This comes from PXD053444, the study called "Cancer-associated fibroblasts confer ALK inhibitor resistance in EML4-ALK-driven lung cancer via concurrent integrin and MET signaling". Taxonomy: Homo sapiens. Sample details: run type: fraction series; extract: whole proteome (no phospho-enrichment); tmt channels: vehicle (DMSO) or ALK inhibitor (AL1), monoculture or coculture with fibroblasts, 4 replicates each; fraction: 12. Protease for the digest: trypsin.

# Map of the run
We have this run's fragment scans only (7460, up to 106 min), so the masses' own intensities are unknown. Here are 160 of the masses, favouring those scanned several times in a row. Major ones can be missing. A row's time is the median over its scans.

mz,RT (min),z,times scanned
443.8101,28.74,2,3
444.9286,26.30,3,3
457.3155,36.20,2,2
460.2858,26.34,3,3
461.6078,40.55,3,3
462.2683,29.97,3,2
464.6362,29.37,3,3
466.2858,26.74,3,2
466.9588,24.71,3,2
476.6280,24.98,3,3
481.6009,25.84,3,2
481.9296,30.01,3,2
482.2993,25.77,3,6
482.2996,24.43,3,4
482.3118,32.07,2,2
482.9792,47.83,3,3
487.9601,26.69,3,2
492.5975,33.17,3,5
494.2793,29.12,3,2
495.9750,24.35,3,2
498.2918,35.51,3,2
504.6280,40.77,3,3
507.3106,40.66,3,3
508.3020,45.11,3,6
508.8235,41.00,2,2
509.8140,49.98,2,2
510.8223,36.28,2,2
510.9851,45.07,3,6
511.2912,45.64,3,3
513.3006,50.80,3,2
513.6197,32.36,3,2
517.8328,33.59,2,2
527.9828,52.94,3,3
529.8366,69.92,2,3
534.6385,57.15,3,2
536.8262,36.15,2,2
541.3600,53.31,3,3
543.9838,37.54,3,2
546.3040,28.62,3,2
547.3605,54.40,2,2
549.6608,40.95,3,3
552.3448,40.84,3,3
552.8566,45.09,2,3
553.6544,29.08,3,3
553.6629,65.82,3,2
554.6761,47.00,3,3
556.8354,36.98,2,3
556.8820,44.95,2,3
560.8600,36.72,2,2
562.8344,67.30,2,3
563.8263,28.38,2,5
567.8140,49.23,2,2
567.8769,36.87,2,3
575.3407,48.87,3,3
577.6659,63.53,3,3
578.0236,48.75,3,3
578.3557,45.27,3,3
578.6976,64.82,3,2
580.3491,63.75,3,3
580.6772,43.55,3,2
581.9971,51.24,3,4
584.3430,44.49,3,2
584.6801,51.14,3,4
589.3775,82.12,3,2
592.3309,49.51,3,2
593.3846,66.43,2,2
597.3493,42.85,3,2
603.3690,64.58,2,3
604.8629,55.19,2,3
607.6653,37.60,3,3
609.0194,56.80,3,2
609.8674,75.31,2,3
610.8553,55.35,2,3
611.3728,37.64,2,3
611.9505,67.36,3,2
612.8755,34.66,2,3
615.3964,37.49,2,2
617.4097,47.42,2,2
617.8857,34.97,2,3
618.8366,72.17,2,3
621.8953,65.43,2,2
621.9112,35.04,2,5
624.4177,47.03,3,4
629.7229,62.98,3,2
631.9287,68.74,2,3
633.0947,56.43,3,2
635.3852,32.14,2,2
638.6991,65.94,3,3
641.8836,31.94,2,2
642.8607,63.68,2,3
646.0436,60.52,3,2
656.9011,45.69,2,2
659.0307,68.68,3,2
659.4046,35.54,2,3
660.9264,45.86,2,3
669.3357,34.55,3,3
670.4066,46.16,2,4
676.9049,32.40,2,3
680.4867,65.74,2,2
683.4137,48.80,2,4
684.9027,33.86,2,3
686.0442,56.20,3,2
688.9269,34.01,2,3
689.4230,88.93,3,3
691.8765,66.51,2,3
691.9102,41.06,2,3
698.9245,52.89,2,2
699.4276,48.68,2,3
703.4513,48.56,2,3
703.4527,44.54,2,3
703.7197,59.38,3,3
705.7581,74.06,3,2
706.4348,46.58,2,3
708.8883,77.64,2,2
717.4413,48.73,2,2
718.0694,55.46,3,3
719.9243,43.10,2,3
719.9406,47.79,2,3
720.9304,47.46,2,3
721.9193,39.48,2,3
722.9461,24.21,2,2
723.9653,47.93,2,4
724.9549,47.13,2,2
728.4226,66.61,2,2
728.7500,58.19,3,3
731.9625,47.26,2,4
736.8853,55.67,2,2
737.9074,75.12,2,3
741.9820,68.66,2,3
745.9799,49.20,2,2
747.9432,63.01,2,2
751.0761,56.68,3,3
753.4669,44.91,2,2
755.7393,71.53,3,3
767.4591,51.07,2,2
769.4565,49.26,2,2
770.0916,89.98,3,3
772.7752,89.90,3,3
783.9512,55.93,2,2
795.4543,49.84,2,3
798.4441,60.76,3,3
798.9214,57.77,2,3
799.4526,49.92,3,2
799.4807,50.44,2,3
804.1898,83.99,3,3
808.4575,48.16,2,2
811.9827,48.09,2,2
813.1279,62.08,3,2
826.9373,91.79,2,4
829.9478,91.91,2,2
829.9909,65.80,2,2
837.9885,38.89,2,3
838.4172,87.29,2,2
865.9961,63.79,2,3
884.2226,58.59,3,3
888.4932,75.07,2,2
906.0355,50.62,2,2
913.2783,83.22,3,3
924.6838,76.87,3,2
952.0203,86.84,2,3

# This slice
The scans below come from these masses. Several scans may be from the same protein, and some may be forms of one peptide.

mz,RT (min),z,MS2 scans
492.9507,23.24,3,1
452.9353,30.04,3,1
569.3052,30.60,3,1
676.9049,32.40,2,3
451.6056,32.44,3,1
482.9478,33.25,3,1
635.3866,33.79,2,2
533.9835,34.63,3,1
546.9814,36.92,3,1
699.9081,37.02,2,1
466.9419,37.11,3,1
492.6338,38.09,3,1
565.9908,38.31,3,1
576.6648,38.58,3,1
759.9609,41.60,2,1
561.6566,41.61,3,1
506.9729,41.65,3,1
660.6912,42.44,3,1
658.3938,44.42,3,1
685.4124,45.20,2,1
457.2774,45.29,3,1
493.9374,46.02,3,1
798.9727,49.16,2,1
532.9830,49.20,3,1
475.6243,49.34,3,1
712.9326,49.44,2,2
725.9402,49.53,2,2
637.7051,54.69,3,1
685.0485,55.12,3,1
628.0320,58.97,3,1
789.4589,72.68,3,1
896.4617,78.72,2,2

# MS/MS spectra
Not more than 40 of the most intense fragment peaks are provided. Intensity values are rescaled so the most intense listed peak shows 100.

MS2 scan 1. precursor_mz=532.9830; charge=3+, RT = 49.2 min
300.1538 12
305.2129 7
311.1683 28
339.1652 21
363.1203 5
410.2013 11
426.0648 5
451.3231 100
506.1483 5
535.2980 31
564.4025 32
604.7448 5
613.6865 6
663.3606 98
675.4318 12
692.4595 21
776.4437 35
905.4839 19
Shortlist:
1. [TMTpro]-TEQLEQLK[TMTpro], high
From: Calcium-binding and coiled-coil domain-containing protein 2 (CALCOCO2, Q13137)
Peak assignments:
451.3231 y1
564.4025 y2
692.4595 y3
535.2980 b2
663.3606 b3
776.4437 b4
905.4839 b5
675.4318 y3-NH3
305.2129 whole tag

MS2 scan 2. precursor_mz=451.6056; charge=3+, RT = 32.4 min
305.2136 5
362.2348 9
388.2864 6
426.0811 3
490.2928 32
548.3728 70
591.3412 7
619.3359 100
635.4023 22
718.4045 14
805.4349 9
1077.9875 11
Shortlist:
1. [TMTpro]-GQEVSPK[TMTpro], very high
From: Ubiquitin carboxyl-terminal hydrolase isozyme L1 (UCHL1, P09936)
Peak assignments:
548.3728 y2
635.4023 y3
362.2348 b1
490.2928 b2
619.3359 b3
718.4045 b4
805.4349 b5
591.3412 a3
305.2136 whole tag

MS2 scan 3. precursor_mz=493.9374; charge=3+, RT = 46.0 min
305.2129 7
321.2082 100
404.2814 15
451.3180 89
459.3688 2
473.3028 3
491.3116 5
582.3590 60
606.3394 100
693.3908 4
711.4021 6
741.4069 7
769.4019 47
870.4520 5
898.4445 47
Shortlist:
1. [TMTpro]-VSDYEMK[TMTpro], very high
From: Proliferating cell nuclear antigen (PCNA, P12004)
Peak assignments:
451.3180 y1
582.3590 y2
711.4021 y3
404.2814 b1
491.3116 b2
606.3394 b3
769.4019 b4
898.4445 b5
693.3908 y3-H2O
473.3028 b2-H2O
741.4069 a4
870.4520 a5
305.2129 whole tag

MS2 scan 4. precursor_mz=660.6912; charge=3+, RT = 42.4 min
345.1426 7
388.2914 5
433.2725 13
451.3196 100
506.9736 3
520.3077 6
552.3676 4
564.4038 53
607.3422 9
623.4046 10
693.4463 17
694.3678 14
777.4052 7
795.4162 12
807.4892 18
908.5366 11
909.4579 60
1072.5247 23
Shortlist:
1. [TMTpro]-QSSSTNYTNELK[TMTpro], very high
From: LIM domain and actin-binding protein 1 (LIMA1, Q9UHB6)
Peak assignments:
451.3196 y1
564.4038 y2
693.4463 y3
807.4892 y4
908.5366 y5
433.2725 b1
520.3077 b2
607.3422 b3
694.3678 b4
795.4162 b5
909.4579 b6
1072.5247 b7
777.4052 b5-H2O
345.1426 int(TNE)

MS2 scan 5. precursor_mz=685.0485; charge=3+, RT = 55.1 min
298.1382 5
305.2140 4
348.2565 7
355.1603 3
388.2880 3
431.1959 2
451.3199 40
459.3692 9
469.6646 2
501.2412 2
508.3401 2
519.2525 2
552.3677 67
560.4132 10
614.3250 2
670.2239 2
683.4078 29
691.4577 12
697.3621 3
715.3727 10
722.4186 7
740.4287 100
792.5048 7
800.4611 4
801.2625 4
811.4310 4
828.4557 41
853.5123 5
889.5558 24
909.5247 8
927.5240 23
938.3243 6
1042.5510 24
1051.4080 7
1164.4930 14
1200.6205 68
Shortlist:
1. QDRTLTIVDTGIGMTK[TMTpro], very high
From: Heat shock protein HSP 90-alpha (HSP90AA1, P07900) (or a close relative)
Peak assignments:
451.3199 y1
552.3677 y2
683.4078 y3
740.4287 y4
853.5123 y5
501.2412 b4
614.3250 b5
715.3727 b6
828.4557 b7
927.5240 b8
1042.5510 b9
1200.6205 b11
722.4186 y4-H2O
697.3621 b6-H2O
811.4310 b7-NH3
800.4611 a7
305.2140 whole tag

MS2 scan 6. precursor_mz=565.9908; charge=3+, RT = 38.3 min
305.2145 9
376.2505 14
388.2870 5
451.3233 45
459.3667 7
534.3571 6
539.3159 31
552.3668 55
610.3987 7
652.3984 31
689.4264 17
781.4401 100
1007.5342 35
Shortlist:
1. [TMTpro]-AYLEPEHTK[TMTpro], very high
From: MOB kinase activator 2 (MOB2, Q70IA6)
Peak assignments:
451.3233 y1
552.3668 y2
689.4264 y3
376.2505 b1
539.3159 b2
652.3984 b3
781.4401 b4
1007.5342 b6
534.3571 y2-H2O
305.2145 whole tag

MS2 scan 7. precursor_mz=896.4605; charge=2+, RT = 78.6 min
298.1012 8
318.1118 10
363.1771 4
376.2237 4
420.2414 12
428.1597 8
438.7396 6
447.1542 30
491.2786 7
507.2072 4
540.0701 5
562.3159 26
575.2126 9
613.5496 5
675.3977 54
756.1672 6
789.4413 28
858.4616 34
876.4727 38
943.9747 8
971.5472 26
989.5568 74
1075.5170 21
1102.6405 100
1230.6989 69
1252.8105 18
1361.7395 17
Shortlist:
1. [TMTpro]-DAAINSLLQMGEEP, very high
From: Toll-interacting protein (TOLLIP, Q9H0E2)
Peak assignments:
420.2414 b1
491.2786 b2
562.3159 b3
675.3977 b4
789.4413 b5
876.4727 b6
989.5568 b7
1102.6405 b8
1230.6989 b9
1361.7395 b10
858.4616 b6-H2O
971.5472 b7-H2O
318.1118 int(MGE)
447.1542 int(MGEE)

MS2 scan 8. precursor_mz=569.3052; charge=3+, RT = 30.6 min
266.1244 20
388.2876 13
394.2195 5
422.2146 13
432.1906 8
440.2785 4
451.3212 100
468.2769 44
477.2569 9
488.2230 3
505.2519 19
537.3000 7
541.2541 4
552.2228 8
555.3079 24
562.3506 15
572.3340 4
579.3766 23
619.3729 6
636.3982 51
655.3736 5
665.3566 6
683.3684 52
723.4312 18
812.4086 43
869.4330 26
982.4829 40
Shortlist:
1. [TMTpro]-YSQEGNSGQK[TMTpro], very high
From: RNA-binding protein 12B (RBM12B, Q8IXT5)
Peak assignments:
451.3212 y1
579.3766 y2
636.3982 y3
723.4312 y4
468.2769 b1
555.3079 b2
683.3684 b3
812.4086 b4
869.4330 b5
562.3506 y2-NH3
619.3729 y3-NH3
537.3000 b2-H2O
665.3566 b3-H2O
440.2785 a1
655.3736 a3

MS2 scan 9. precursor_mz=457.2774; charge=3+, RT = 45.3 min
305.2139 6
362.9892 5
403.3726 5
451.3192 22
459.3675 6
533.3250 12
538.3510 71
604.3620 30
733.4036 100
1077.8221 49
Shortlist:
1. [TMTpro]-LDAEVSK[TMTpro], very high
From: Catenin alpha-1 (CTNNA1, P35221)
Peak assignments:
451.3192 y1
538.3510 y2
533.3250 b2
604.3620 b3
733.4036 b4
305.2139 whole tag

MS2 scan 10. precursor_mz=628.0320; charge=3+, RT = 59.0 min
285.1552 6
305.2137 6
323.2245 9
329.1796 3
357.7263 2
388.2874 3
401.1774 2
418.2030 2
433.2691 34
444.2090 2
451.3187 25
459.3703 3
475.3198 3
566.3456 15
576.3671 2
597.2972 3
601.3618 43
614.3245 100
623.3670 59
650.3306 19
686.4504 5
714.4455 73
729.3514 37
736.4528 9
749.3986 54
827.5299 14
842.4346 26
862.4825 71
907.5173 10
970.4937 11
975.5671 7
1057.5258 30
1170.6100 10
Shortlist:
1. [TMTpro]-ESEVLIGNLGDK[TMTpro], very high
From: Exocyst complex component 4 (EXOC4, Q96A65)
Peak assignments:
451.3187 y1
566.3456 y2
623.3670 y3
736.4528 y4
907.5173 y6
650.3306 b3
749.3986 b4
862.4825 b5
975.5671 b6
285.1552 int(IGN)
305.2137 whole tag

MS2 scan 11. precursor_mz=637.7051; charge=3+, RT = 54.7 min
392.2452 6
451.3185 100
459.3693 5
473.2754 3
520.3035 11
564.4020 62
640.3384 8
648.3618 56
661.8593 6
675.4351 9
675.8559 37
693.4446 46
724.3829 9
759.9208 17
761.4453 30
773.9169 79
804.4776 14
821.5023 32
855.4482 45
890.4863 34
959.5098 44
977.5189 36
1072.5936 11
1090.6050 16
Shortlist:
1. [TMTpro]-SQQLESLQEIK[TMTpro], very high
From: Rab GTPase-binding effector protein 1 (RABEP1, Q15276)
Peak assignments:
451.3185 y1
564.4020 y2
693.4446 y3
821.5023 y4
392.2452 b1
520.3035 b2
648.3618 b3
761.4453 b4
890.4863 b5
977.5189 b6
1090.6050 b7
675.4351 y3-H2O
804.4776 y4-NH3
959.5098 b6-H2O
1072.5936 b7-H2O

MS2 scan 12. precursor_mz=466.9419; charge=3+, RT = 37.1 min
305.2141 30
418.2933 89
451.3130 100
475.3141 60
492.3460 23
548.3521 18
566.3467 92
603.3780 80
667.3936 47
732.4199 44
Shortlist:
1. [TMTpro]-IGQETDK[TMTpro], high
2. [TMTpro]-LGQETDK[TMTpro], very low
Mass alone cannot separate the I and L versions.
From: Nck-associated protein 1 (NCKAP1, Q9Y2A7) (or a close relative)
Peak assignments, taking the likeliest candidate:
566.3467 y2
667.3936 y3
418.2933 b1
475.3141 b2
603.3780 b3
732.4199 b4
305.2141 whole tag

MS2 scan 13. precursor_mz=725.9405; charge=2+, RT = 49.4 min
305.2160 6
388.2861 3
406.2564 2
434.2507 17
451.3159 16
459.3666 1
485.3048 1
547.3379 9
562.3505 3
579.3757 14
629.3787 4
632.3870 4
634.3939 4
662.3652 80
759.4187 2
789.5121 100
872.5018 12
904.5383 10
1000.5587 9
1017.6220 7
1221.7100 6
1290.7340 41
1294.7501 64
Shortlist:
1. [TMTpro]-ELDPIQK[TMTpro], very high
From: ATP synthase peripheral stalk subunit F6, mitochondrial (ATP5PF, P18859)
Peak assignments:
451.3159 y1
579.3757 y2
789.5121 y4
904.5383 y5
1017.6220 y6
434.2507 b1
547.3379 b2
662.3652 b3
759.4187 b4
872.5018 b5
1000.5587 b6
562.3505 y2-NH3
406.2564 a1

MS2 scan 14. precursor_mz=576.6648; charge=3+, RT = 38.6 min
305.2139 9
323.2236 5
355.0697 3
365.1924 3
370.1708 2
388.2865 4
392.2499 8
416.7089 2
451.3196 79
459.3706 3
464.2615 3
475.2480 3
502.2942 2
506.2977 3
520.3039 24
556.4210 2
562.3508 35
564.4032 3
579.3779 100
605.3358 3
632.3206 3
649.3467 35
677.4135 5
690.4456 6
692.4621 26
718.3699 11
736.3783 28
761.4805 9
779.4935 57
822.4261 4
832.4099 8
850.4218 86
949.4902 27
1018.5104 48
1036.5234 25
Shortlist:
1. [TMTpro]-SQESNVSIQK[TMTpro], very high
From: Thyroid receptor-interacting protein 11 (TRIP11, Q15643)
Peak assignments:
451.3196 y1
579.3779 y2
692.4621 y3
779.4935 y4
392.2499 b1
520.3039 b2
649.3467 b3
736.3783 b4
850.4218 b5
949.4902 b6
1036.5234 b7
562.3508 y2-NH3
761.4805 y4-H2O
502.2942 b2-H2O
632.3206 b3-NH3
718.3699 b4-H2O
832.4099 b5-H2O
1018.5104 b7-H2O
822.4261 a5
305.2139 whole tag

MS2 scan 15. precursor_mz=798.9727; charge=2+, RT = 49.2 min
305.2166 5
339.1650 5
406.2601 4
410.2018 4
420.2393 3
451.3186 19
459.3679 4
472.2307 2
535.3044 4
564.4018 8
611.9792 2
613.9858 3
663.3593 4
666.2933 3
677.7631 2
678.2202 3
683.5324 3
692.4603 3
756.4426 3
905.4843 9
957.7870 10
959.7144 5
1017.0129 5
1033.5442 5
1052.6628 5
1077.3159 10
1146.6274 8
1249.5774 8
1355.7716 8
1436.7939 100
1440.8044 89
The same neutral mass as scan 1, at another charge and at about the same time. Recurring here: that scan's b2, b3, b5, y1, y2 and y3.
Shortlist:
1. [TMTpro]-TEQLEQLK[TMTpro], very high
From: Calcium-binding and coiled-coil domain-containing protein 2 (CALCOCO2, Q13137)
Peak assignments:
451.3186 y1
564.4018 y2
692.4603 y3
406.2601 b1
535.3044 b2
663.3593 b3
905.4843 b5
1033.5442 b6
1146.6274 b7

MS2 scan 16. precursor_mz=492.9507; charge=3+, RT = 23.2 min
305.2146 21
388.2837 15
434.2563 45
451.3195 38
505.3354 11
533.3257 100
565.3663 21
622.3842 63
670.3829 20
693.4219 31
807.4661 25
Shortlist:
1. [TMTpro]-EVHNAGNK[TMTpro], very high
From: Rab GTPase-binding effector protein 1 (RABEP1, Q15276)
Peak assignments:
451.3195 y1
565.3663 y2
622.3842 y3
693.4219 y4
807.4661 y5
434.2563 b1
533.3257 b2
670.3829 b3
505.3354 a2
305.2146 whole tag

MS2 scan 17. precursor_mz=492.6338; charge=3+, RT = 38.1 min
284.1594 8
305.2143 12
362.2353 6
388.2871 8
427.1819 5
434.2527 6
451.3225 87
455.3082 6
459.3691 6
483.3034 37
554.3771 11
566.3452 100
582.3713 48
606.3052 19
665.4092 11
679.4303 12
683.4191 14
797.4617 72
Shortlist:
1. NRLVVTNLDK[TMTpro], very high
From: Nck-associated protein 1 (NCKAP1, Q9Y2A7)
Peak assignments:
451.3225 y1
566.3452 y2
679.4303 y3
483.3034 b4
582.3713 b5
683.4191 b6
797.4617 b7
665.4092 b6-H2O
455.3082 a4
554.3771 a5
305.2143 whole tag

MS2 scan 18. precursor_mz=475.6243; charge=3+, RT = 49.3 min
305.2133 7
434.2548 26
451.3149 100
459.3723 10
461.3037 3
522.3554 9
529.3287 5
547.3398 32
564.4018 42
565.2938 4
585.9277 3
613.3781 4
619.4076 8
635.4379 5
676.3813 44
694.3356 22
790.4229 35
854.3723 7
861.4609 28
Shortlist:
1. [TMTpro]-ELENALK[TMTpro], very high
From: Prolyl endopeptidase FAP (FAP, Q12884) (or a close relative)
Peak assignments:
451.3149 y1
564.4018 y2
635.4379 y3
434.2548 b1
547.3398 b2
676.3813 b3
790.4229 b4
861.4609 b5
529.3287 b2-H2O
305.2133 whole tag

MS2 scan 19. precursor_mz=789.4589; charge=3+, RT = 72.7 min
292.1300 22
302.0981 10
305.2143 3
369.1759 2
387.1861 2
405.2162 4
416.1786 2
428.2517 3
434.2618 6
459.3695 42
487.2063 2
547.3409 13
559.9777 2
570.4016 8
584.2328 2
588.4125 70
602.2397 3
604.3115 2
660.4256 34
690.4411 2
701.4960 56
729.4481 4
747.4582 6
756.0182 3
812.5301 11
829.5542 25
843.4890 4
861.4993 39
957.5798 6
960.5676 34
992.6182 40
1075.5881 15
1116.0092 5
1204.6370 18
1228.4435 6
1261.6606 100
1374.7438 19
Shortlist: no peptide assigned

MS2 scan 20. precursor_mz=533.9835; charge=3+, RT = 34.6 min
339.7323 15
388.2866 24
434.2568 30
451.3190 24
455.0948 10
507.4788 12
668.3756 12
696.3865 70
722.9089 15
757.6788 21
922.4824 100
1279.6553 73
Shortlist:
1. [TMTpro]-EVYPEARK[TMTpro], moderate
From: Histone deacetylase complex subunit SAP18 (SAP18, O00422), if the peptide is right
Peak assignments:
451.3190 y1
339.7323 y3²⁺
434.2568 b1
696.3865 b3
922.4824 b5

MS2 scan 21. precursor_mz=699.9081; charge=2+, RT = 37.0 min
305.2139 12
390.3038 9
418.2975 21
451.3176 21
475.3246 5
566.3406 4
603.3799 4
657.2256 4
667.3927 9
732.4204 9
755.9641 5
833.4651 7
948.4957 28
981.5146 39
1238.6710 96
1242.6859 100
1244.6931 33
The same neutral mass as scan 12, in a different charge state and at about the same time. The peaks in common include scan 12's b1, b2, b3, b4, y2 and y3.
Shortlist:
1. [TMTpro]-IGQETDK[TMTpro], high
2. [TMTpro]-LGQETDK[TMTpro], very low
Mass alone cannot separate the I and L versions.
From: Nck-associated protein 1 (NCKAP1, Q9Y2A7) (or a close relative)
Peak assignments, taking the likeliest candidate:
451.3176 y1
566.3406 y2
667.3927 y3
981.5146 y6
418.2975 b1
475.3246 b2
603.3799 b3
732.4204 b4
833.4651 b5
948.4957 b6
390.3038 a1
305.2139 whole tag

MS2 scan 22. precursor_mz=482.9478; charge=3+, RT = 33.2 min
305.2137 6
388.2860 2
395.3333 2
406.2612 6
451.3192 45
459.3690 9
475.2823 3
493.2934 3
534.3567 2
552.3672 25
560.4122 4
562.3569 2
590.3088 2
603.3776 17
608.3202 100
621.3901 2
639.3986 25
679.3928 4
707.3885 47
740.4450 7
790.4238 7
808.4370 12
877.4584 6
Shortlist:
1. [TMTpro]-TSDVTSTK[TMTpro], very high
From: Probable ATP-dependent RNA helicase DDX6 (DDX6, P26196)
Peak assignments:
451.3192 y1
552.3672 y2
639.3986 y3
740.4450 y4
406.2612 b1
493.2934 b2
608.3202 b3
707.3885 b4
808.4370 b5
534.3567 y2-H2O
621.3901 y3-H2O
475.2823 b2-H2O
590.3088 b3-H2O
790.4238 b5-H2O
877.4584 b6-H2O
679.3928 a4
305.2137 whole tag

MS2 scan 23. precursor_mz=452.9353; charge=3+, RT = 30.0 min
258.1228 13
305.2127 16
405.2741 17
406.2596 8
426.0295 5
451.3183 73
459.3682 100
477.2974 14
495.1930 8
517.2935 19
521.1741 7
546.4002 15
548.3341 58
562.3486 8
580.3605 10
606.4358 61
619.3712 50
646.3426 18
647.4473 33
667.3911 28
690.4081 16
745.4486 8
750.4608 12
Shortlist:
1. [TMTpro]-TAAAASEK[TMTpro], very high
From: Leydig cell tumor 10 kDa protein homolog (C19orf53, Q9UNZ5)
Peak assignments:
451.3183 y1
580.3605 y2
667.3911 y3
406.2596 b1
477.2974 b2
548.3341 b3
619.3712 b4
690.4081 b5
562.3486 y2-H2O
305.2127 whole tag

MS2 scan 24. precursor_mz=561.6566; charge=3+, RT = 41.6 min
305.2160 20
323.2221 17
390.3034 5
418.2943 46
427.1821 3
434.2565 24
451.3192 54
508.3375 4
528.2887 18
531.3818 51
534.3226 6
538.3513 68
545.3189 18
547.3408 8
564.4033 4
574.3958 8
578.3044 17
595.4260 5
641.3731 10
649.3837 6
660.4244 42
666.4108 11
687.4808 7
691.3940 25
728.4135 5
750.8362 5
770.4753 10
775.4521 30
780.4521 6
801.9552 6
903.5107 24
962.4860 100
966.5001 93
Shortlist:
1. [TMTpro]-IIEDQNQSK[TMTpro], very high
From: Thyroid receptor-interacting protein 11 (TRIP11, Q15643)
Peak assignments:
451.3192 y1
538.3513 y2
666.4108 y3
780.4521 y4
418.2943 b1
531.3818 b2
660.4244 b3
775.4521 b4
903.5107 b5
649.3837 y3-NH3
390.3034 a1
305.2160 whole tag

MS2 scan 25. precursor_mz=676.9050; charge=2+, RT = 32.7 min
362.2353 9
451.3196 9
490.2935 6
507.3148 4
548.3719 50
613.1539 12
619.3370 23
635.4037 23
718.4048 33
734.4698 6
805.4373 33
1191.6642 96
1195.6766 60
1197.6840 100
Same neutral mass as scan 2, in a different charge state and at about the same time. Shared peaks include that scan's b1, b2, b3, b4, b5, y2 and y3.
Shortlist:
1. [TMTpro]-GQEVSPK[TMTpro], very high
From: Ubiquitin carboxyl-terminal hydrolase isozyme L1 (UCHL1, P09936)
Peak assignments:
451.3196 y1
548.3719 y2
635.4037 y3
734.4698 y4
362.2353 b1
490.2935 b2
619.3370 b3
718.4048 b4
805.4373 b5

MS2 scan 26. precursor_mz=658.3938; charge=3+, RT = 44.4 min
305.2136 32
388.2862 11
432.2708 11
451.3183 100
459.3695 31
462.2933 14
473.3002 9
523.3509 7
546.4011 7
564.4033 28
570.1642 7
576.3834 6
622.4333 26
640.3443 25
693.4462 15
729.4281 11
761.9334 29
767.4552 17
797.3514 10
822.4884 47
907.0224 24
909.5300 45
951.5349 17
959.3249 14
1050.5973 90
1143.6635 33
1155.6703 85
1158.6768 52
Shortlist:
1. [TMTpro]-K[TMTpro]ADVEEEIK[TMTpro], very high
From: Rab GTPase-binding effector protein 1 (RABEP1, Q15276)
Peak assignments:
451.3183 y1
564.4033 y2
693.4462 y3
822.4884 y4
951.5349 y5
1050.5973 y6
462.2933 b3²⁺
761.9334 b8²⁺
305.2136 whole tag

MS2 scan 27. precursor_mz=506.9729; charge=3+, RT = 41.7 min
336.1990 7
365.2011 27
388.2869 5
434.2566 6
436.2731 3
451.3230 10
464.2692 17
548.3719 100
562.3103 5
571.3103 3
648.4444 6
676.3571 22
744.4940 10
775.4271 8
Shortlist:
1. [TMTpro]-EQNVPVPK[TMTpro], high
From: Oxaloacetate tautomerase FAHD2B, mitochondrial (FAHD2B, Q6P2I3) (or a close relative)
Peak assignments:
451.3230 y1
548.3719 y2
744.4940 y4
434.2566 b1
562.3103 b2
676.3571 b3
775.4271 b4

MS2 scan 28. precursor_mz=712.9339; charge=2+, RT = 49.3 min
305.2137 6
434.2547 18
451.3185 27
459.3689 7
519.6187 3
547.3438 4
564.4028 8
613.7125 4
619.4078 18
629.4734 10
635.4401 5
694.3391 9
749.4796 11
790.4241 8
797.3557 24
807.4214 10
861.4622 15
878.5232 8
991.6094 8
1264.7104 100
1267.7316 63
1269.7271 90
Same neutral mass as scan 18, in a different charge state and at about the same time. The peaks in common include that scan's b1, b2, b4, b5, y1, y2 and y3.
Shortlist:
1. [TMTpro]-ELENALK[TMTpro], very high
From: Prolyl endopeptidase FAP (FAP, Q12884) (or a close relative)
Peak assignments:
451.3185 y1
564.4028 y2
635.4401 y3
749.4796 y4
878.5232 y5
991.6094 y6
434.2547 b1
547.3438 b2
790.4241 b4
861.4622 b5
305.2137 whole tag

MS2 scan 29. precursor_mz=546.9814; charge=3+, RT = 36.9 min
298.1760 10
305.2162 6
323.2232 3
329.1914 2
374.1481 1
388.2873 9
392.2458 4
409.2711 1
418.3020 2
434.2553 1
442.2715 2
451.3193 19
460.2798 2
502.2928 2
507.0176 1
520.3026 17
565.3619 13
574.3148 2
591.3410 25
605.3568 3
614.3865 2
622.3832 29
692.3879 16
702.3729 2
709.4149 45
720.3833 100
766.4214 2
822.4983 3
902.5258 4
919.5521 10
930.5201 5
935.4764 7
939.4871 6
Shortlist:
1. [TMTpro]-SQAEPLSGNK[TMTpro], very high
From: YLP motif-containing protein 1 (YLPM1, P49750)
Peak assignments:
451.3193 y1
565.3619 y2
622.3832 y3
709.4149 y4
822.4983 y5
919.5521 y6
460.2798 y6²⁺
392.2458 b1
520.3026 b2
591.3410 b3
720.3833 b4
930.5201 b6
605.3568 y3-NH3
692.3879 y4-NH3
902.5258 y6-NH3
502.2928 b2-H2O
574.3148 b3-NH3
702.3729 b4-H2O
298.1760 int(PLS)
305.2162 whole tag

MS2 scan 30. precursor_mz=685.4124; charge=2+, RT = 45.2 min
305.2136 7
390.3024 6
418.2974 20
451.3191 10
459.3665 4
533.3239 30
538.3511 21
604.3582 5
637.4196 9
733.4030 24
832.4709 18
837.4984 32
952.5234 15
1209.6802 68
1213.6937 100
Same neutral mass as scan 9, in a different charge state and at about the same time. The peaks in common include scan 9's b2, b3, b4, y1 and y2.
Shortlist:
1. [TMTpro]-LDAEVSK[TMTpro], very high
From: Catenin alpha-1 (CTNNA1, P35221)
Peak assignments:
451.3191 y1
538.3511 y2
637.4196 y3
837.4984 y5
952.5234 y6
418.2974 b1
533.3239 b2
604.3582 b3
733.4030 b4
832.4709 b5
390.3024 a1
305.2136 whole tag

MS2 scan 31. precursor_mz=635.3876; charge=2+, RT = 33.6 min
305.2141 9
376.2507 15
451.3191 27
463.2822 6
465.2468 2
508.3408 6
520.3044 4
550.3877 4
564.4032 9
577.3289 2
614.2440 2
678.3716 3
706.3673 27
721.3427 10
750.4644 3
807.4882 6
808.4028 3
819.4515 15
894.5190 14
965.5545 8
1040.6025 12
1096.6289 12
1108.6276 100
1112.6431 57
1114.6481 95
Shortlist:
1. [TMTpro]-ASGGEIK[TMTpro], very high
From: LIM domain and actin-binding protein 1 (LIMA1, Q9UHB6)
Peak assignments:
451.3191 y1
564.4032 y2
750.4644 y4
807.4882 y5
894.5190 y6
376.2507 b1
463.2822 b2
520.3044 b3
577.3289 b4
706.3673 b5
819.4515 b6
678.3716 a5
305.2141 whole tag

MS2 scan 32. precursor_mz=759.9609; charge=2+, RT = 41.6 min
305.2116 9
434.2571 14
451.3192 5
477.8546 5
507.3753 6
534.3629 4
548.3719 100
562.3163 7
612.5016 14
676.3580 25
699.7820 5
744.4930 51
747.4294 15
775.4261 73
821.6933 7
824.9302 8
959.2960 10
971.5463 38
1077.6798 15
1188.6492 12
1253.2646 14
The same neutral mass as scan 27, in a different charge state and at about the same time. Recurring here: scan 27's b1, b2, b3, b4, y1, y2 and y4.
Shortlist:
1. [TMTpro]-EQNVPVPK[TMTpro], very high
From: Oxaloacetate tautomerase FAHD2B, mitochondrial (FAHD2B, Q6P2I3) (or a close relative)
Peak assignments:
451.3192 y1
548.3719 y2
744.4930 y4
434.2571 b1
562.3163 b2
676.3580 b3
775.4261 b4
971.5463 b6
747.4294 a4
305.2116 whole tag

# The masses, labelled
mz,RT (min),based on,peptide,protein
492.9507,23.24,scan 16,[TMTpro]-EVHNAGNK[TMTpro],RABEP1
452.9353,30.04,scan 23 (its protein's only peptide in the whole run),[TMTpro]-TAAAASEK[TMTpro],C19orf53 (rests on one peptide)
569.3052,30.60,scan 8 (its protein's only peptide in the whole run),[TMTpro]-YSQEGNSGQK[TMTpro],RBM12B (rests on one peptide)
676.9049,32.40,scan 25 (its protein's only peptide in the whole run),[TMTpro]-GQEVSPK[TMTpro],UCHL1 (rests on one peptide)
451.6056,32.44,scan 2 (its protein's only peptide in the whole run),[TMTpro]-GQEVSPK[TMTpro],UCHL1 (rests on one peptide)
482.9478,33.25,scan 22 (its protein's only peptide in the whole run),[TMTpro]-TSDVTSTK[TMTpro],DDX6 (rests on one peptide)
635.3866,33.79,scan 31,[TMTpro]-ASGGEIK[TMTpro],LIMA1
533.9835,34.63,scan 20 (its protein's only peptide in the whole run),[TMTpro]-EVYPEARK[TMTpro] (uncertain),"SAP18, if the peptide is right (rests on one peptide)"
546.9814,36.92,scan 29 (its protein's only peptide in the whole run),[TMTpro]-SQAEPLSGNK[TMTpro],YLPM1 (rests on one peptide)
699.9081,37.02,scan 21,[TMTpro]-IGQETDK[TMTpro],NCKAP1 (or a close relative)
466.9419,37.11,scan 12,[TMTpro]-IGQETDK[TMTpro],NCKAP1 (or a close relative)
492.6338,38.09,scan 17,NRLVVTNLDK[TMTpro],NCKAP1
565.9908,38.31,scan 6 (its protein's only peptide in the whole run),[TMTpro]-AYLEPEHTK[TMTpro],MOB2 (rests on one peptide)
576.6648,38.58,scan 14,[TMTpro]-SQESNVSIQK[TMTpro],TRIP11
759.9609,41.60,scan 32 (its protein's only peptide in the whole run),[TMTpro]-EQNVPVPK[TMTpro],FAHD2B (or a close relative) (rests on one peptide)
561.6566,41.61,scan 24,[TMTpro]-IIEDQNQSK[TMTpro],TRIP11
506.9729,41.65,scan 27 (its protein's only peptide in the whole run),[TMTpro]-EQNVPVPK[TMTpro],FAHD2B (or a close relative) (rests on one peptide)
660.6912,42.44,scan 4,[TMTpro]-QSSSTNYTNELK[TMTpro],LIMA1
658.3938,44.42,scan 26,[TMTpro]-K[TMTpro]ADVEEEIK[TMTpro],RABEP1
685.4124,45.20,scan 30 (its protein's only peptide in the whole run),[TMTpro]-LDAEVSK[TMTpro],CTNNA1 (rests on one peptide)
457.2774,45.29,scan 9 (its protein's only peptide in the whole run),[TMTpro]-LDAEVSK[TMTpro],CTNNA1 (rests on one peptide)
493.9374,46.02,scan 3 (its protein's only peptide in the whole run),[TMTpro]-VSDYEMK[TMTpro],PCNA (rests on one peptide)
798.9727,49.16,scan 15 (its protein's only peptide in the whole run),[TMTpro]-TEQLEQLK[TMTpro],CALCOCO2 (rests on one peptide)
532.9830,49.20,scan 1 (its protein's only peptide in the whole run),[TMTpro]-TEQLEQLK[TMTpro],CALCOCO2 (rests on one peptide)
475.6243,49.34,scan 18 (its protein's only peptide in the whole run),[TMTpro]-ELENALK[TMTpro],FAP (or a close relative) (rests on one peptide)
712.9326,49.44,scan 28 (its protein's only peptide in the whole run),[TMTpro]-ELENALK[TMTpro],FAP (or a close relative) (rests on one peptide)
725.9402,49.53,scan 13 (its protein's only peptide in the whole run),[TMTpro]-ELDPIQK[TMTpro],ATP5PF (rests on one peptide)
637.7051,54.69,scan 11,[TMTpro]-SQQLESLQEIK[TMTpro],RABEP1
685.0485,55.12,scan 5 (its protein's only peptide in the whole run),QDRTLTIVDTGIGMTK[TMTpro],HSP90AA1 (or a close relative) (rests on one peptide)
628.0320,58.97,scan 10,[TMTpro]-ESEVLIGNLGDK[TMTpro],EXOC4
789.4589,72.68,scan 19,unlabelled,-
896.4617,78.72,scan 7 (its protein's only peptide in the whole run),[TMTpro]-DAAINSLLQMGEEP,TOLLIP (rests on one peptide)

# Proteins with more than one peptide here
- Scans 4 and 31: 2 peptides of LIM domain and actin-binding protein 1 (LIMA1, Q9UHB6). These scans cover residues 281-299 of its 759 residues.
- Scans 11, 16 and 26: 3 peptides of Rab GTPase-binding effector protein 1 (RABEP1, Q15276). These scans cover residues 337-345, 521-528 and 766-776 of its 862 residues.
- Scans 12, 17 and 21: 2 peptides of Nck-associated protein 1 (NCKAP1, Q9Y2A7). These scans cover residues 668-677 and 1069-1075 of its 1128 residues. 1 of the peptides could also come from a close relative.
- Scans 14 and 24: 2 peptides of Thyroid receptor-interacting protein 11 (TRIP11, Q15643). These scans cover residues 595-604 and 918-926 of its 1979 residues.